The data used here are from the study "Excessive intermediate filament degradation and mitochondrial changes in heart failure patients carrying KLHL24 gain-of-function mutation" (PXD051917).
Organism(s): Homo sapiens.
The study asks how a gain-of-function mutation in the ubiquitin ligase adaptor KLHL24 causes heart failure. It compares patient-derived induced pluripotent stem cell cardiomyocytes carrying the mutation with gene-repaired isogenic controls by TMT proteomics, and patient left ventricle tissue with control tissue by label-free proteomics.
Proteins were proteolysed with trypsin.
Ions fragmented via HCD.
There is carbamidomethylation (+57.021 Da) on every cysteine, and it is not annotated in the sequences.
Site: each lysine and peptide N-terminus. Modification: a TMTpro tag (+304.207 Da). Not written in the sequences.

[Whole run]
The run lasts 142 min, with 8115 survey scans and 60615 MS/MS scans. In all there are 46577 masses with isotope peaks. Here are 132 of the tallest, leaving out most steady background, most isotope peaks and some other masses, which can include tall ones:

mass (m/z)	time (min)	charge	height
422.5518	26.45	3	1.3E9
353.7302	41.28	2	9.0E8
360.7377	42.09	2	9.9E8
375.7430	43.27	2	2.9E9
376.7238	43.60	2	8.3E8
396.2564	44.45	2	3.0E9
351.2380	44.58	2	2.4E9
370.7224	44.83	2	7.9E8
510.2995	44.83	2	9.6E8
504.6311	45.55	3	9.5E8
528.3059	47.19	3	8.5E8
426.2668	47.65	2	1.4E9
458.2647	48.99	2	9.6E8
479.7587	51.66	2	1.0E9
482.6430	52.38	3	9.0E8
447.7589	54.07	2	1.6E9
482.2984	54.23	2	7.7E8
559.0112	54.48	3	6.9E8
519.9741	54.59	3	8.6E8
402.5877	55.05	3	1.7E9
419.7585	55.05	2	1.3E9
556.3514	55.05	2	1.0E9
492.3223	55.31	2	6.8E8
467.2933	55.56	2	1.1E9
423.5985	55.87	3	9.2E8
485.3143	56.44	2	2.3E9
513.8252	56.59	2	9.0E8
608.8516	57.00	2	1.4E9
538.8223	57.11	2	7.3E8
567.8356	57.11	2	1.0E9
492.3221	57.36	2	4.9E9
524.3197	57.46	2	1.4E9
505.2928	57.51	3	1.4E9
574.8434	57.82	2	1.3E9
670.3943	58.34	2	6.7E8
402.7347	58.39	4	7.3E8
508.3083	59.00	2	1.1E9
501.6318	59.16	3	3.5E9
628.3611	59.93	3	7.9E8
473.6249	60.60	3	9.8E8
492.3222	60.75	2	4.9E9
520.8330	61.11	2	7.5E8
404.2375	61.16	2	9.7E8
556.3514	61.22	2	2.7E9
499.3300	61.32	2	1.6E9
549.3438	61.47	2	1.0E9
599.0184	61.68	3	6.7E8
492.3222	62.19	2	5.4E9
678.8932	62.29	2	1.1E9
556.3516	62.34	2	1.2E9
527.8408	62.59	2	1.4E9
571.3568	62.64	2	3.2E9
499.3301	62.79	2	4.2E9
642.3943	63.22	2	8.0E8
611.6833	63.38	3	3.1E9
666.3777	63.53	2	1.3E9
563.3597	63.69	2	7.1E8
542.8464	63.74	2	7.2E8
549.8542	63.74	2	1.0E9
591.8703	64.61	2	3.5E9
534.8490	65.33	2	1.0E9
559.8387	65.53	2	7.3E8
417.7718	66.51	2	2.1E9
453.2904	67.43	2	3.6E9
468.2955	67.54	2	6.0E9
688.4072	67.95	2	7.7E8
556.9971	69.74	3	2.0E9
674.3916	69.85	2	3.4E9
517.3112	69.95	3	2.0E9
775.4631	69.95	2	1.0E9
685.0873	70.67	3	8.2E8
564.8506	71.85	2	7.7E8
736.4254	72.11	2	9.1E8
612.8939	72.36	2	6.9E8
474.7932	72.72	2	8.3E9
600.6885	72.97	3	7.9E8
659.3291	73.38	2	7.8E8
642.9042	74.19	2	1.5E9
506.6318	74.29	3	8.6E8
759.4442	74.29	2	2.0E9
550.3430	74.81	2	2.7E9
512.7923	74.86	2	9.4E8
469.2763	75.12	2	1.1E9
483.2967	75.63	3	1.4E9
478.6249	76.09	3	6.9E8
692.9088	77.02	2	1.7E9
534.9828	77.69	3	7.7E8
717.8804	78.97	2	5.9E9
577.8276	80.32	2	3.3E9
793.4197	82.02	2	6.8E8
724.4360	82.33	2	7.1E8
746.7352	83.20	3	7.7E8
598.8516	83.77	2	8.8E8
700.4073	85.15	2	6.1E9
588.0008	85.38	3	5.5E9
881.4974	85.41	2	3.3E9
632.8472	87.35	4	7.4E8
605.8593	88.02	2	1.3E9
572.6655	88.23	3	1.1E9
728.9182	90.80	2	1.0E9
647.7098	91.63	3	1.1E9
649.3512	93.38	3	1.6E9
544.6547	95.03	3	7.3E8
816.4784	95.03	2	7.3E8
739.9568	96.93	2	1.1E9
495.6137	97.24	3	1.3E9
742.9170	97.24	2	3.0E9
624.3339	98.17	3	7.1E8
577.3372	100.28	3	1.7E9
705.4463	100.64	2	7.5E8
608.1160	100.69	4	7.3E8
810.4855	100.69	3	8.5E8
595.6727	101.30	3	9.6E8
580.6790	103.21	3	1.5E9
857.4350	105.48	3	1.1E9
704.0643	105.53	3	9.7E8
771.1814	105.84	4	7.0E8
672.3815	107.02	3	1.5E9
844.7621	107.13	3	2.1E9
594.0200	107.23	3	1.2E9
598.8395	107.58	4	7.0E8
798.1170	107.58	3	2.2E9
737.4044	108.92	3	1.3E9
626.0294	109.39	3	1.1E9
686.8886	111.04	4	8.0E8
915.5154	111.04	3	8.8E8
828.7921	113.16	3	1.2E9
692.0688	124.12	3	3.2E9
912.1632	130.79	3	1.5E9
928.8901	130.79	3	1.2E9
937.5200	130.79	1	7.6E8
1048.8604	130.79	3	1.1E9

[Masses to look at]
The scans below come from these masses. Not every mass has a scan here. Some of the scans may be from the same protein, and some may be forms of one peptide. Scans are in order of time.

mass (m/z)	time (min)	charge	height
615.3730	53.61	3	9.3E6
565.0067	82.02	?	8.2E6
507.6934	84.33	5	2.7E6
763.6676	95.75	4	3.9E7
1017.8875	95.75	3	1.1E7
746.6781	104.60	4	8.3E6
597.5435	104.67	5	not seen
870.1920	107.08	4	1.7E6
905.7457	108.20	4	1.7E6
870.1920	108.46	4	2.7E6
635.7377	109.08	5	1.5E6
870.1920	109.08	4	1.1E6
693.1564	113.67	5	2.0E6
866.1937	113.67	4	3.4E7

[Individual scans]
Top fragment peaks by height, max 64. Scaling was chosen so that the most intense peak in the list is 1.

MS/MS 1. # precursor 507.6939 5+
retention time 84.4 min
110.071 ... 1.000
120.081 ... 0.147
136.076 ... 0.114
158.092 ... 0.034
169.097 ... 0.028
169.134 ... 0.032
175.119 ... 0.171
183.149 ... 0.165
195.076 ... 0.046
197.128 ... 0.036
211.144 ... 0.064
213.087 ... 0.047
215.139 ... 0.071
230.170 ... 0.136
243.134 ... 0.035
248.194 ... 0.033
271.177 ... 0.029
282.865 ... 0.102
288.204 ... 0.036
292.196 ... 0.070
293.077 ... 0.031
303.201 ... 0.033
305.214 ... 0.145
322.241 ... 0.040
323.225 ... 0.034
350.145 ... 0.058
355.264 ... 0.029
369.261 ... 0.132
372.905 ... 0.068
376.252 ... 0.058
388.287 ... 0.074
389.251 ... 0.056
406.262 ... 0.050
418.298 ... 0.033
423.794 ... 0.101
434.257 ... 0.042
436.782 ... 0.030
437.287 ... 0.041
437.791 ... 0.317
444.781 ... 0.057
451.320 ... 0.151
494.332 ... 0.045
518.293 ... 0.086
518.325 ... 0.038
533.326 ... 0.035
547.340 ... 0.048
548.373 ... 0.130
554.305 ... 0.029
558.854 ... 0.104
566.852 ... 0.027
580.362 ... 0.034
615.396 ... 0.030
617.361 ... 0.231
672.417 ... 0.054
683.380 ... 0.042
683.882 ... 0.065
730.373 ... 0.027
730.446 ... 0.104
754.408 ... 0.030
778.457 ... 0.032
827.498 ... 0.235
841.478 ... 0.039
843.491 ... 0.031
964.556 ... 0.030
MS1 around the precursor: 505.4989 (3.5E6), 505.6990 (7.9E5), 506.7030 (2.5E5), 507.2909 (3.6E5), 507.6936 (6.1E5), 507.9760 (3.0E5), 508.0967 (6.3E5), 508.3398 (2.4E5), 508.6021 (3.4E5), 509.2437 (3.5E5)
Top candidate: HVRVM[Oxidation]AGALEGDIFIGPK
Certainty: 0.90
What each peak is: 110.071 imm(H); 120.081 imm(F); 271.177 b2++; 303.201 y3++; 305.214 tag ion; 451.320 y1+; 548.373 y2+; 683.882 b10-H2O++

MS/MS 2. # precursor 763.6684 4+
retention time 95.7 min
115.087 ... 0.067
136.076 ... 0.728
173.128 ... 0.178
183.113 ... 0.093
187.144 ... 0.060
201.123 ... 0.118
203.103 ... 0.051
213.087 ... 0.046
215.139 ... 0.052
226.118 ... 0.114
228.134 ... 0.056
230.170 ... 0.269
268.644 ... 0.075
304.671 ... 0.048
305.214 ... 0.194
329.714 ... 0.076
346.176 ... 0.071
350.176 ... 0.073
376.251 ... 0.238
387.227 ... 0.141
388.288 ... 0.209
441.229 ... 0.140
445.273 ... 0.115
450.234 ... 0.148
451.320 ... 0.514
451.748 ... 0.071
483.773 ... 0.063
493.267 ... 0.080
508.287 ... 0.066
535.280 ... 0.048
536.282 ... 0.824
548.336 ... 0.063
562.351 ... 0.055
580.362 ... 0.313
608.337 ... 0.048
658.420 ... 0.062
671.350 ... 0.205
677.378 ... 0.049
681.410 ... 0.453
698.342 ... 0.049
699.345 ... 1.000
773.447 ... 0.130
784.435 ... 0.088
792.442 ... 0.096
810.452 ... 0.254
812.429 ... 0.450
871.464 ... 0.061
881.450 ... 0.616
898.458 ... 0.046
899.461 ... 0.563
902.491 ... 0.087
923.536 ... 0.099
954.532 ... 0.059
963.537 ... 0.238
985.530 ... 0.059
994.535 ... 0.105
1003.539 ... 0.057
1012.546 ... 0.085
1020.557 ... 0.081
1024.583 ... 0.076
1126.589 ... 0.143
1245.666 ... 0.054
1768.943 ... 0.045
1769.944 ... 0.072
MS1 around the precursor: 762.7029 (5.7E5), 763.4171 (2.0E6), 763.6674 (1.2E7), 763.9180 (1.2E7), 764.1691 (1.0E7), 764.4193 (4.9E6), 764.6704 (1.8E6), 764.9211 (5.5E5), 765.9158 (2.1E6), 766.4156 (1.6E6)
Top candidate: ACYLSINPQKDETLETEK
Certainty: 0.99
What each peak is: 136.076 imm(Y); 173.128 internal LS-CO; 183.113 internal LS-H2O; 187.144 internal TL-CO; 201.123 internal LS; 215.139 internal TL; 226.118 internal PQ; 228.134 internal IN; 305.214 tag ion; 376.251 b1+; 451.320 y1+; 508.287 a2+; 536.282 b2+; 548.336 internal KD; 562.351 y2-H2O+; 580.362 y2+; 658.420 internal PQK; 671.350 a3+; 677.378 internal KDE; 681.410 y3+; 699.345 b3+; 773.447 internal PQKD; 784.435 a4+; 792.442 y4-H2O+; 810.452 y4+; 812.429 b4+; 871.464 a5+; 881.450 b5-H2O+; 899.461 b5+; 902.491 internal PQKDE; 923.536 y5+; 954.532 y11-H2O++; 963.537 y11++; 994.535 b6-H2O+; 1003.539 internal PQKDET; 1012.546 b6+; 1020.557 y12++; 1024.583 y6+; 1126.589 b7+

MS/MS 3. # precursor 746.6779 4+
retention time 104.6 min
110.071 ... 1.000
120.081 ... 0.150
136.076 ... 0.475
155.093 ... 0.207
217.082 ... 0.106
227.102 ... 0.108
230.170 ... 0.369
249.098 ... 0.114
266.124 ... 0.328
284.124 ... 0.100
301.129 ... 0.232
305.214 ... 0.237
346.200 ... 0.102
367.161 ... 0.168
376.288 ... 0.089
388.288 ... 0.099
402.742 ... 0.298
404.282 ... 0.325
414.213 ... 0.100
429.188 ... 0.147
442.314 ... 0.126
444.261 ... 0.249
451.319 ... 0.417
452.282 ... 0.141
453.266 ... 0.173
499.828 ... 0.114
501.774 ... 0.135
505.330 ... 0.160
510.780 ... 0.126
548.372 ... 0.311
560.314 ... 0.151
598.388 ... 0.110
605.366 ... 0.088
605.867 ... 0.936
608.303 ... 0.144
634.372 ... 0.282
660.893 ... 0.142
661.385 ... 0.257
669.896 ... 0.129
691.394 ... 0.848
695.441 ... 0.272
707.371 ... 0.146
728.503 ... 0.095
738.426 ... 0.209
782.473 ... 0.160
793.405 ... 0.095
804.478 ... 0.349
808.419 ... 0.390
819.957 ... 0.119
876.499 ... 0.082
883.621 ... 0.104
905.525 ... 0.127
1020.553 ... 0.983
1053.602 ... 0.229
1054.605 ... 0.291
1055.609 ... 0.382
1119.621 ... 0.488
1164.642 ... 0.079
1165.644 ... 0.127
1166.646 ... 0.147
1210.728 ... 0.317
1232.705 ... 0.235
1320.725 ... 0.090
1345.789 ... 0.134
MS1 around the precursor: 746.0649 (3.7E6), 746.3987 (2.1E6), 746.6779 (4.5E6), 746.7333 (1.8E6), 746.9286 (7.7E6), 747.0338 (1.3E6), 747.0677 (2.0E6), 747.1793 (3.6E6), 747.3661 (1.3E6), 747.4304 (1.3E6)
Top candidate: VTEGLTDVILYHQPDDKK
Certainty: 0.99
What each peak is: 110.071 imm(H); 136.076 imm(Y); 217.082 internal TD; 266.124 internal HQ; 301.129 internal YH; 305.214 tag ion; 376.288 a1+; 404.282 b1+; 414.213 internal LYH; 429.188 internal YHQ; 442.314 y2++; 451.319 y1+; 499.828 y3++; 505.330 b2+; 605.867 y5++; 634.372 b3+; 660.893 y6-H2O++; 661.385 y6-NH3++; 669.896 y6++; 691.394 b4+; 738.426 y7++; 804.478 b5+; 819.957 y8++; 876.499 y9++; 883.621 y2+; 905.525 b6+; 1020.553 b7+; 1119.621 b8+; 1210.728 y5+; 1232.705 b9+; 1345.789 b10+
Probably co-isolated: MGDVTPEGTYVSPFK [z=3] - 598.388 y2+; 608.303 b3+; 695.441 y3+; 707.371 b4+; 782.473 y4+; 808.419 b5+

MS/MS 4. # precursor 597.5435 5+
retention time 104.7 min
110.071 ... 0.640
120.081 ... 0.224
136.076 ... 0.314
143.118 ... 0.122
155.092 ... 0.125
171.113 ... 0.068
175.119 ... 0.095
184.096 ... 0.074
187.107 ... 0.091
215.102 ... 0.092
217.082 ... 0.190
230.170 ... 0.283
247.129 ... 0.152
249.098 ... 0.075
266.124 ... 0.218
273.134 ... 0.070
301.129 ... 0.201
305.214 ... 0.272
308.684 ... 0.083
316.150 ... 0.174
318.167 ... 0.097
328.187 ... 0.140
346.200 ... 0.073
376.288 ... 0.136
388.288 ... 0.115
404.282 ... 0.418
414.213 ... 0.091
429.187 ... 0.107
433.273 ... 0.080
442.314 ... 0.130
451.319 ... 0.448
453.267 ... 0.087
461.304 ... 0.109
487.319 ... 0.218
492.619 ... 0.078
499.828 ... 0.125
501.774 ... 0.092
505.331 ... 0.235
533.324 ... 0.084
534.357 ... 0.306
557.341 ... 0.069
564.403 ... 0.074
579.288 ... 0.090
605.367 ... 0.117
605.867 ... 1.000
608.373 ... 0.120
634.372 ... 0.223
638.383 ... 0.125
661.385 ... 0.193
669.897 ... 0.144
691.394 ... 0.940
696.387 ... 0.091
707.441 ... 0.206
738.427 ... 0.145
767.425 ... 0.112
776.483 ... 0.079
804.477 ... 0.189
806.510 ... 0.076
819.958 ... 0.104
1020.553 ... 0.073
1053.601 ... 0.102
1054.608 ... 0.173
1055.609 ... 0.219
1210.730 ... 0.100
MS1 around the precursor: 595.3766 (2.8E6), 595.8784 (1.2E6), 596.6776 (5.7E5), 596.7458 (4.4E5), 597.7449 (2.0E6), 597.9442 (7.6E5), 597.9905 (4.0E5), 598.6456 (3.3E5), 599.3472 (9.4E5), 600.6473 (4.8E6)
Same neutral mass as scan 3, in a different charge state and at about the same time. Shared peaks include scan 3's y1+, y2++, y3++, y5+, y5++, y6++, y7++ and y8++.
Top candidate: VTEGLTDVILYHQPDDKK
Certainty: 0.99
What each peak is: 110.071 imm(H); 136.076 imm(Y); 143.118 internal GL-CO; 171.113 internal GL; 187.107 internal DV-CO; 215.102 internal DV; 217.082 internal TD; 266.124 internal HQ; 273.134 internal YH-CO; 301.129 internal YH; 305.214 tag ion; 316.150 internal TDV; 328.187 internal DVI; 376.288 a1+; 404.282 b1+; 414.213 internal LYH; 429.187 internal YHQ; 442.314 y2++; 451.319 y1+; 487.319 b2-H2O+; 492.619 y7+++; 499.828 y3++; 505.331 b2+; 557.341 y4++; 605.867 y5++; 634.372 b3+; 661.385 y6-NH3++; 669.897 y6++; 691.394 b4+; 738.427 y7++; 776.483 a5+; 804.477 b5+; 819.958 y8++; 1020.553 b7+; 1210.730 y5+

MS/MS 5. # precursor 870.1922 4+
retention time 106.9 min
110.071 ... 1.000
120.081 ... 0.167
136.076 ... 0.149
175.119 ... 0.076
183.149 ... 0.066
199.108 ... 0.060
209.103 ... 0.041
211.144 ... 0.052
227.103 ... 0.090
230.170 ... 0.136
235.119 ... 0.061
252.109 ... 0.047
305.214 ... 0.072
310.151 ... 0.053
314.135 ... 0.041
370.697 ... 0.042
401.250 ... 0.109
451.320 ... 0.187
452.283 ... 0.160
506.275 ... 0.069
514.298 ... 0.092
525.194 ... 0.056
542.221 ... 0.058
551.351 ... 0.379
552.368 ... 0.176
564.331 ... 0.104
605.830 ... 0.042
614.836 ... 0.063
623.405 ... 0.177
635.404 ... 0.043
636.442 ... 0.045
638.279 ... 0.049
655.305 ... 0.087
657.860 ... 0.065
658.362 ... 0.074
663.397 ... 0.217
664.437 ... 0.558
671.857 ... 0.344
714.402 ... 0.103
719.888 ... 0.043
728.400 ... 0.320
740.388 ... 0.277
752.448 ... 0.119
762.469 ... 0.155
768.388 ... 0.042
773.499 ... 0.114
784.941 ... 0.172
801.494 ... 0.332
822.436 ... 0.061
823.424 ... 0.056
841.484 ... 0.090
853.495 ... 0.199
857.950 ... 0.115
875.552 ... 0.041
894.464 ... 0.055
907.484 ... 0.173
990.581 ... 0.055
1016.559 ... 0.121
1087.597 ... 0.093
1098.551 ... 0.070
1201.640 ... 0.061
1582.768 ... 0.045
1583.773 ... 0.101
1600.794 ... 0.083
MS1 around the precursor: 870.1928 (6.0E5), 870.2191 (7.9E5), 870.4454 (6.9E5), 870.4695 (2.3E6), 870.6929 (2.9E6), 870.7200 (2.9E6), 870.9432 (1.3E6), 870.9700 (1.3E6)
Top candidate: TTGVVLDSGDGVTHAVPIYEGFAM[Oxidation]PHSIMR
Certainty: 0.90
What each peak is: 110.071 imm(H); 120.081 imm(F); 136.076 imm(Y); 175.119 y1+; 305.214 tag ion; 310.151 internal THA; 370.697 y6++; 506.275 y4+; 564.331 b3+; 635.404 a4+; 663.397 b4+; 740.388 y6+; 762.469 b5+; 822.436 b14++; 823.424 y7-CH4SO+; 857.950 b15++; 875.552 b6+; 894.464 y8-CH4SO+; 907.484 b16++; 990.581 b7+; 1098.551 y10-CH4SO+; 1600.794 y14-CH4SO+
Probably co-isolated: FVIHPESNNLIIIETDHNAYTEATK [z=4] - 451.320 y1+; 551.351 b2+; 552.368 y2+; 623.405 y3+; 664.437 b3+; 752.448 y4+; 801.494 b4+; 853.495 y5+; 1016.559 y6+; 1087.597 y7+; 1201.640 y8+

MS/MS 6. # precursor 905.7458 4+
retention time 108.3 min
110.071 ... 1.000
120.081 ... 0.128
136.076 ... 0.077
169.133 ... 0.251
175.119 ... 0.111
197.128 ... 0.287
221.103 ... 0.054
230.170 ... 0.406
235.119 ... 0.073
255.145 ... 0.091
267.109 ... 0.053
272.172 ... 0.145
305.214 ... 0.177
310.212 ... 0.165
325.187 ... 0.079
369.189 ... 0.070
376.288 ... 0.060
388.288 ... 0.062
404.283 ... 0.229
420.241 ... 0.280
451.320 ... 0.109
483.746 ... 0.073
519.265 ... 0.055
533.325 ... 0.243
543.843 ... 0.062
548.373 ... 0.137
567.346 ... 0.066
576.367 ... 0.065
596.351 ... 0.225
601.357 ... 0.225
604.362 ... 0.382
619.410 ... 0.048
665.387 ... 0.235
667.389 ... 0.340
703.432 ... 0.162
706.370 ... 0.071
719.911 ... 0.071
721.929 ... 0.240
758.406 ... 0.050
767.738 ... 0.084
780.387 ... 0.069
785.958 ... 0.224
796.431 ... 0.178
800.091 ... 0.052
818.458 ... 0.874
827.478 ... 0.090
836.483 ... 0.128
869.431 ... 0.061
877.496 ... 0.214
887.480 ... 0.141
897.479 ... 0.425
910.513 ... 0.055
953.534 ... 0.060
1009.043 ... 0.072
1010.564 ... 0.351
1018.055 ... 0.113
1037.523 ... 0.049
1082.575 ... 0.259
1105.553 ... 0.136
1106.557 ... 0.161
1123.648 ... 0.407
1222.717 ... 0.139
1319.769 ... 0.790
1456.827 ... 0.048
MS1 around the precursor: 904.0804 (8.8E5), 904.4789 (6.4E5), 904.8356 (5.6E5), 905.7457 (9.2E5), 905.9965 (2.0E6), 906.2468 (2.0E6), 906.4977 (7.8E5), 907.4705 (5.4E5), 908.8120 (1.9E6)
Top candidate: VYSKDQLQTFSEEHPVLLTEAPLNPR
Certainty: 0.99
What each peak is: 110.071 imm(H); 120.081 imm(F); 136.076 imm(Y); 169.133 internal PV-CO; 175.119 y1+; 197.128 internal PV; 235.119 internal HP; 255.145 y2-NH3+; 267.109 internal EH; 272.172 y2+; 305.214 tag ion; 310.212 internal PVL; 325.187 internal PLN; 369.189 y3-NH3+; 376.288 a1+; 404.283 b1+; 543.843 b4++; 567.346 b2+; 596.351 y5+; 601.357 b5++; 665.387 b6++; 667.389 y6+; 719.911 y13-H2O++; 721.929 b7++; 767.738 b14+++; 785.958 b8++; 796.431 y7+; 800.091 b15+++; 827.478 b9-H2O++; 836.483 b9++; 897.479 y8+; 953.534 b11++; 1009.043 b12-H2O++; 1010.564 y9+; 1018.055 b12++; 1082.575 b13++; 1123.648 y10+; 1222.717 y11+; 1319.769 y12+; 1456.827 y13+

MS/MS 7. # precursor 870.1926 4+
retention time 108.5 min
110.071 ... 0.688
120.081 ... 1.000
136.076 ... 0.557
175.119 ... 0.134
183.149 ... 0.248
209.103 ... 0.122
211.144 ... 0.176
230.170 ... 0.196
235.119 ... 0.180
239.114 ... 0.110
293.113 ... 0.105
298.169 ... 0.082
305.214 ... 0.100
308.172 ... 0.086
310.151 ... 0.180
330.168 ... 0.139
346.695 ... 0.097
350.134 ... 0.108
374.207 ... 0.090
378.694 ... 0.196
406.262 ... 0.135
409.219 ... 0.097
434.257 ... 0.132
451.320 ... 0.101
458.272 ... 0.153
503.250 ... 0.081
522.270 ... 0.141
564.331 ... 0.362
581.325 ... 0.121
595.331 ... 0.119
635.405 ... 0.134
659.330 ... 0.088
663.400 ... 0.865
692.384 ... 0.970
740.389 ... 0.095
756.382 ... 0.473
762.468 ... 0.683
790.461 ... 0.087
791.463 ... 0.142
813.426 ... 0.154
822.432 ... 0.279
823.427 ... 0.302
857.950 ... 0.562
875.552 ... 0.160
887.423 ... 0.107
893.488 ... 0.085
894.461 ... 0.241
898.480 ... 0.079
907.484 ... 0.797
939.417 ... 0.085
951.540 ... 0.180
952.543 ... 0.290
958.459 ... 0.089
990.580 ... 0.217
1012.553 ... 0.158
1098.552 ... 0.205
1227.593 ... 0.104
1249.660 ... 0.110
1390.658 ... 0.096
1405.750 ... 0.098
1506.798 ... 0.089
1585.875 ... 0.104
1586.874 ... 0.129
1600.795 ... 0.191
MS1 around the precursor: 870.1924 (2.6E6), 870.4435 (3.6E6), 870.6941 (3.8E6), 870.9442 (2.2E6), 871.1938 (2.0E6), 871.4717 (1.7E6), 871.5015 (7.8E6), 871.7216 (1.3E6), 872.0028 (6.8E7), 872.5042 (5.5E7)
The same precursor as scan 5, but 2 min later. A modification may sit on another residue here, which would move the fragments between the two sites. Recurring here: scan 5's b4+, b5+, b6+, b7+, b14++, b15++, b16++ and y1+.
Top candidate: TTGVVLDSGDGVTHAVPIYEGFAMPHSIM[Oxidation]R
Certainty: 0.99
What each peak is: 110.071 imm(H); 120.081 imm(F); 136.076 imm(Y); 175.119 y1+; 183.149 internal PI-CO; 209.103 internal HA; 211.144 internal PI; 235.119 internal PH; 239.114 internal TH; 293.113 internal YE; 298.169 y5-CH4SO++; 305.214 tag ion; 308.172 internal HAV; 310.151 internal THA; 330.168 y5++; 346.695 y6-CH4SO++; 350.134 internal YEG; 374.207 internal PIY; 378.694 y6++; 406.262 b1+; 409.219 internal VTHA; 458.272 y4-CH4SO+; 503.250 internal PIYE; 522.270 y4+; 564.331 b3+; 595.331 y5-CH4SO+; 635.405 a4+; 659.330 y5+; 663.400 b4+; 692.384 y6-CH4SO+; 756.382 y6+; 762.468 b5+; 813.426 b14-H2O++; 822.432 b14++; 823.427 y7-CH4SO+; 857.950 b15++; 875.552 b6+; 887.423 y7+; 894.461 y8-CH4SO+; 898.480 b16-H2O++; 907.484 b16++; 958.459 y8+; 990.580 b7+; 1012.553 b18++; 1098.552 y10-CH4SO+; 1227.593 y11-CH4SO+; 1249.660 b10+; 1390.658 y12-CH4SO+; 1405.750 b12+; 1506.798 b13+; 1600.795 y14-CH4SO+

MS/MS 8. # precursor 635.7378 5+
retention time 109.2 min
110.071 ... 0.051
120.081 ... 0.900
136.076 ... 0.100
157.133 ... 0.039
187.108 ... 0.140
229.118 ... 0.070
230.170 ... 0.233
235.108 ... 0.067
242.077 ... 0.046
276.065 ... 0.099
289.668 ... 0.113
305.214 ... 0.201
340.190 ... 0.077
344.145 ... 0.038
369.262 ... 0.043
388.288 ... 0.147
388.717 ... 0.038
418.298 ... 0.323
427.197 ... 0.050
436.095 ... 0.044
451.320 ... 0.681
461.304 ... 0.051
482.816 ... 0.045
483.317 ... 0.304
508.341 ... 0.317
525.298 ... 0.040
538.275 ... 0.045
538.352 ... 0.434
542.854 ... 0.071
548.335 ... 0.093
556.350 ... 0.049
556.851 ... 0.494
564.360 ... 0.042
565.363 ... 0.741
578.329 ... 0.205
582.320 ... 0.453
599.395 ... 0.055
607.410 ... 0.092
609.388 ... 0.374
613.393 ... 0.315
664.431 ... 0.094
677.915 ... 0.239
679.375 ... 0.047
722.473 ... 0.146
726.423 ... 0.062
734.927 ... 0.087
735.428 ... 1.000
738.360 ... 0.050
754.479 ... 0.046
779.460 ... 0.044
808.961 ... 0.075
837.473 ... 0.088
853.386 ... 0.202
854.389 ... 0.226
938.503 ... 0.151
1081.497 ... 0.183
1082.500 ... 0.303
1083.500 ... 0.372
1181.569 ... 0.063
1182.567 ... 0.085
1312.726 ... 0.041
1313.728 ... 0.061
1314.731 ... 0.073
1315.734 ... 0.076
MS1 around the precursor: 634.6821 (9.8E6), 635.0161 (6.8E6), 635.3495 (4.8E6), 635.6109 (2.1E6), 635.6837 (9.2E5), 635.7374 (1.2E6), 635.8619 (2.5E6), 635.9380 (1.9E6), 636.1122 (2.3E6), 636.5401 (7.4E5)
Top candidate: YGGPPPDSVYSGQQPSVGTEIFVGK
Certainty: 0.90
What each peak is: 120.081 imm(F); 136.076 imm(Y); 305.214 tag ion; 451.320 y1+; 508.341 y2+; 525.298 b2+; 582.320 b3+; 607.410 y3+; 679.375 b4+; 754.479 y4+

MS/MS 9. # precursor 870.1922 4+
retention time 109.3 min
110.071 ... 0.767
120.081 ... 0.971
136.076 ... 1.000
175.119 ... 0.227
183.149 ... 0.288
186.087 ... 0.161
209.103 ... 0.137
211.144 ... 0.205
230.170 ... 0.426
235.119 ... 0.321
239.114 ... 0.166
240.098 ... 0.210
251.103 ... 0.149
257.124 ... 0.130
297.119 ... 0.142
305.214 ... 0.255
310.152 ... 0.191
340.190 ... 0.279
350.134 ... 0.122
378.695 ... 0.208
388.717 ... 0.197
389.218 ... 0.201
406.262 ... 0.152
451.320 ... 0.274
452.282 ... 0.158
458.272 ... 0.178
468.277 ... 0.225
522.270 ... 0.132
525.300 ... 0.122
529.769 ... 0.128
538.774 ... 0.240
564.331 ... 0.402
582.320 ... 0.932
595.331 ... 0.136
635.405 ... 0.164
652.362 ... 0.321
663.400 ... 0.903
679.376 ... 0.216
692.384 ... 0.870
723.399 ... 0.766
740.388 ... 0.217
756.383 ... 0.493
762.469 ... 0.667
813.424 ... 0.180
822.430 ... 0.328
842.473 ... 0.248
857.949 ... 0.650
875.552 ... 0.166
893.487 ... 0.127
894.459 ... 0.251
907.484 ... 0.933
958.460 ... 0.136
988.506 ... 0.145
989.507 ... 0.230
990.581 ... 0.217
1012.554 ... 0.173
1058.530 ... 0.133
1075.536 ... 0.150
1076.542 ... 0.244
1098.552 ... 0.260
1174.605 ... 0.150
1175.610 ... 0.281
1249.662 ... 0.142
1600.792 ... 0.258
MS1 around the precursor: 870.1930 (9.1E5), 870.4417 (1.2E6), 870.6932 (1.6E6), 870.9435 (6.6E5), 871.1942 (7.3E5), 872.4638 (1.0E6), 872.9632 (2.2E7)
The same precursor as scan 5, but 2 min later. A modification may sit on another residue here, which would move the fragments between the two sites. The peaks in common include that scan's b4+, b5+, b6+, b7+, b14++, b15++, b16++ and y1+.
Top candidate: TTGVVLDSGDGVTHAVPIYEGFAMPHSIM[Oxidation]R
Certainty: 0.99
What each peak is: 110.071 imm(H); 120.081 imm(F); 136.076 imm(Y); 175.119 y1+; 183.149 internal PI-CO; 209.103 internal HA; 211.144 internal PI; 235.119 internal PH; 239.114 internal TH; 305.214 tag ion; 310.152 internal THA; 350.134 internal YEG; 378.695 y6++; 406.262 b1+; 458.272 y4-CH4SO+; 522.270 y4+; 564.331 b3+; 595.331 y5-CH4SO+; 635.405 a4+; 663.400 b4+; 692.384 y6-CH4SO+; 756.383 y6+; 762.469 b5+; 813.424 b14-H2O++; 822.430 b14++; 857.949 b15++; 875.552 b6+; 894.459 y8-CH4SO+; 907.484 b16++; 958.460 y8+; 990.581 b7+; 1012.554 b18++; 1098.552 y10-CH4SO+; 1249.662 b10+; 1600.792 y14-CH4SO+

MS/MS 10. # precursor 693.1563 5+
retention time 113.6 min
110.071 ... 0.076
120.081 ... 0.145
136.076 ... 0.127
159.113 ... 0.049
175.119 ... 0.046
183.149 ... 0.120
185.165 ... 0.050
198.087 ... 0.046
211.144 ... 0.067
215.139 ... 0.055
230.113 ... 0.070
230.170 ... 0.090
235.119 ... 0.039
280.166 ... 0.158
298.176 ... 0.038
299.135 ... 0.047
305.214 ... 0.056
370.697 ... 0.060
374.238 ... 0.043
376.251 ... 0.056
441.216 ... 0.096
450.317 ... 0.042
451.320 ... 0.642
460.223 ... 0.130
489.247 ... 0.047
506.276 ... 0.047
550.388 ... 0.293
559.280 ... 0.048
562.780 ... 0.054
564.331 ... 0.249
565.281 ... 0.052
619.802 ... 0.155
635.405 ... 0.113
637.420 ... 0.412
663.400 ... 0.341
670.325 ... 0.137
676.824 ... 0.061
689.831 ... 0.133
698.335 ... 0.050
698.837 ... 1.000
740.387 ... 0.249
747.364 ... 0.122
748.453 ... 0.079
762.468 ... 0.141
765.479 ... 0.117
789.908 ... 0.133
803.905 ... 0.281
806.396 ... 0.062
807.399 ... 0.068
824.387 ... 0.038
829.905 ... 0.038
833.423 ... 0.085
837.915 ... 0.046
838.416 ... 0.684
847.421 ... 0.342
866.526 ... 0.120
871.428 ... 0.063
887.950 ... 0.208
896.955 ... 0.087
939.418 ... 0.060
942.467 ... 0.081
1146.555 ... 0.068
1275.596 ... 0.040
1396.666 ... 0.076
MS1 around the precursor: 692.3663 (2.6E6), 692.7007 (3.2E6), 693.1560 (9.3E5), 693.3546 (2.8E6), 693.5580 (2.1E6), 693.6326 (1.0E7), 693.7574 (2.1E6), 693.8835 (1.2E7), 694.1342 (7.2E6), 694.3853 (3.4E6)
Compared with scan 5, this peptide measures about 15.99 Da lighter. Recurring here: that scan's b3+, b4+, b5+, y1+, y4+, y6+ and y6++.
Top candidate: TTGVVLDSGDGVTHAVPIYEGFAMPHSIMR
Certainty: 0.90
What each peak is: 110.071 imm(H); 120.081 imm(F); 136.076 imm(Y); 175.119 y1+; 305.214 tag ion; 370.697 y6++; 489.247 y4-NH3+; 506.276 y4+; 564.331 b3+; 635.405 a4+; 663.400 b4+; 740.387 y6+; 762.468 b5+; 871.428 y7+; 942.467 y8+; 1146.555 y10+; 1275.596 y11+
Probably co-isolated: REEEEFNTGPLSVLTQSVK [z=4] - 451.320 y1+; 550.388 y2+; 637.420 y3+; 765.479 y4+; 866.526 y5+; 1396.666 b9+

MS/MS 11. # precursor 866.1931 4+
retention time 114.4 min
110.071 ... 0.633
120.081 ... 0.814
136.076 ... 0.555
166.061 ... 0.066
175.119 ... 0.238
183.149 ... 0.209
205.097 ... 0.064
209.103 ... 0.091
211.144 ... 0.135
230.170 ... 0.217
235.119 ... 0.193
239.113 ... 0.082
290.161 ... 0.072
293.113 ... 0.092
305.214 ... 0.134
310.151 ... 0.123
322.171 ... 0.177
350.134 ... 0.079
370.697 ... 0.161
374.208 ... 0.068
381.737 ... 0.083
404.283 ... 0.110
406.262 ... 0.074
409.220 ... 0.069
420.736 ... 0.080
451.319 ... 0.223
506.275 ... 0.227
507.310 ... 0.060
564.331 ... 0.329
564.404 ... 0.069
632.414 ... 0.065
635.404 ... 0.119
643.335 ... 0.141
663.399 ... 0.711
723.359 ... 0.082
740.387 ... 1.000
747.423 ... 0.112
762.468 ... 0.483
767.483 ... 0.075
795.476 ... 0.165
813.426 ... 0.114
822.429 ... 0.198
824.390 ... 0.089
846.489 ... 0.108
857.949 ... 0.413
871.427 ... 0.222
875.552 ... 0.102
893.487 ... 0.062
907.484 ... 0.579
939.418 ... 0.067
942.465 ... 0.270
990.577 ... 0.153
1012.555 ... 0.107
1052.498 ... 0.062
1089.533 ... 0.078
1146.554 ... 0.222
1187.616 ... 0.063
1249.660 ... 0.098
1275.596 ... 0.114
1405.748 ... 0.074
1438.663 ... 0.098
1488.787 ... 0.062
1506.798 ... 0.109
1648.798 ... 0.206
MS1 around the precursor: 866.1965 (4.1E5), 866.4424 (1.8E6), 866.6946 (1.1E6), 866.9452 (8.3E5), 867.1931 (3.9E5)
The same neutral mass as scan 10, at another charge. Recurring here: scan 10's y1+, y4+, y6+, y6++, y7+, y8+, y10+ and y11+.
Top candidate: TTGVVLDSGDGVTHAVPIYEGFAMPHSIMR
Certainty: 0.99
What each peak is: 110.071 imm(H); 120.081 imm(F); 136.076 imm(Y); 175.119 y1+; 183.149 internal PI-CO; 205.097 internal GF; 209.103 internal HA; 211.144 internal PI; 235.119 internal PH; 239.113 internal TH; 293.113 internal YE; 305.214 tag ion; 310.151 internal THA; 322.171 y5++; 350.134 internal YEG; 370.697 y6++; 374.208 internal PIY; 406.262 b1+; 409.220 internal VTHA; 506.275 y4+; 507.310 b2+; 564.331 b3+; 635.404 a4+; 643.335 y5+; 663.399 b4+; 723.359 y6-NH3+; 740.387 y6+; 762.468 b5+; 813.426 b14-H2O++; 822.429 b14++; 857.949 b15++; 871.427 y7+; 875.552 b6+; 907.484 b16++; 942.465 y8+; 990.577 b7+; 1012.555 b18++; 1089.533 y9+; 1146.554 y10+; 1249.660 b10+; 1275.596 y11+; 1405.748 b12+; 1438.663 y12+; 1488.787 b13-H2O+; 1506.798 b13+; 1648.798 y14+

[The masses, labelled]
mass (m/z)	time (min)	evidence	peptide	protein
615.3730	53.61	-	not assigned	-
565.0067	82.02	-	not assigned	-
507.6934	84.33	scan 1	HVRVM[Oxidation]AGALEGDIFIGPK	ACTR1A
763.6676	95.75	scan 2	ACYLSINPQKDETLETEK	ACTR1A
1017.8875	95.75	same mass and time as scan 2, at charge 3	ACYLSINPQKDETLETEK	ACTR1A
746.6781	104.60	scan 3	VTEGLTDVILYHQPDDKK	SYNCRIP
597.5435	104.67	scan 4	VTEGLTDVILYHQPDDKK	SYNCRIP
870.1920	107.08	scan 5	TTGVVLDSGDGVTHAVPIYEGFAM[Oxidation]PHSIMR	ACTR1A (or a close relative)
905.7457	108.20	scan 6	VYSKDQLQTFSEEHPVLLTEAPLNPR	ACTR1A
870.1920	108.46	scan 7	TTGVVLDSGDGVTHAVPIYEGFAMPHSIM[Oxidation]R	ACTR1A (or a close relative)
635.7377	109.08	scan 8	YGGPPPDSVYSGQQPSVGTEIFVGK	SYNCRIP
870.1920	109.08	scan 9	TTGVVLDSGDGVTHAVPIYEGFAMPHSIM[Oxidation]R	ACTR1A (or a close relative)
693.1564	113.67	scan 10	TTGVVLDSGDGVTHAVPIYEGFAMPHSIMR	ACTR1A (or a close relative)
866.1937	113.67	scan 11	TTGVVLDSGDGVTHAVPIYEGFAMPHSIMR	ACTR1A (or a close relative)

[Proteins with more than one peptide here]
- Scans 1, 2, 5, 6, 7, 9, 10 and 11: 4 peptides of Alpha-centractin (ACTR1A, P61163). These scans cover residues 44-61, 93-118, 153-182 and 221-238 of its 376 residues. 1 of the peptides could also come from a close relative.
- Scans 3, 4 and 8: 2 peptides of Heterogeneous nuclear ribonucleoprotein Q (SYNCRIP, O60506). These scans cover residues 144-168 and 266-283 of its 623 residues.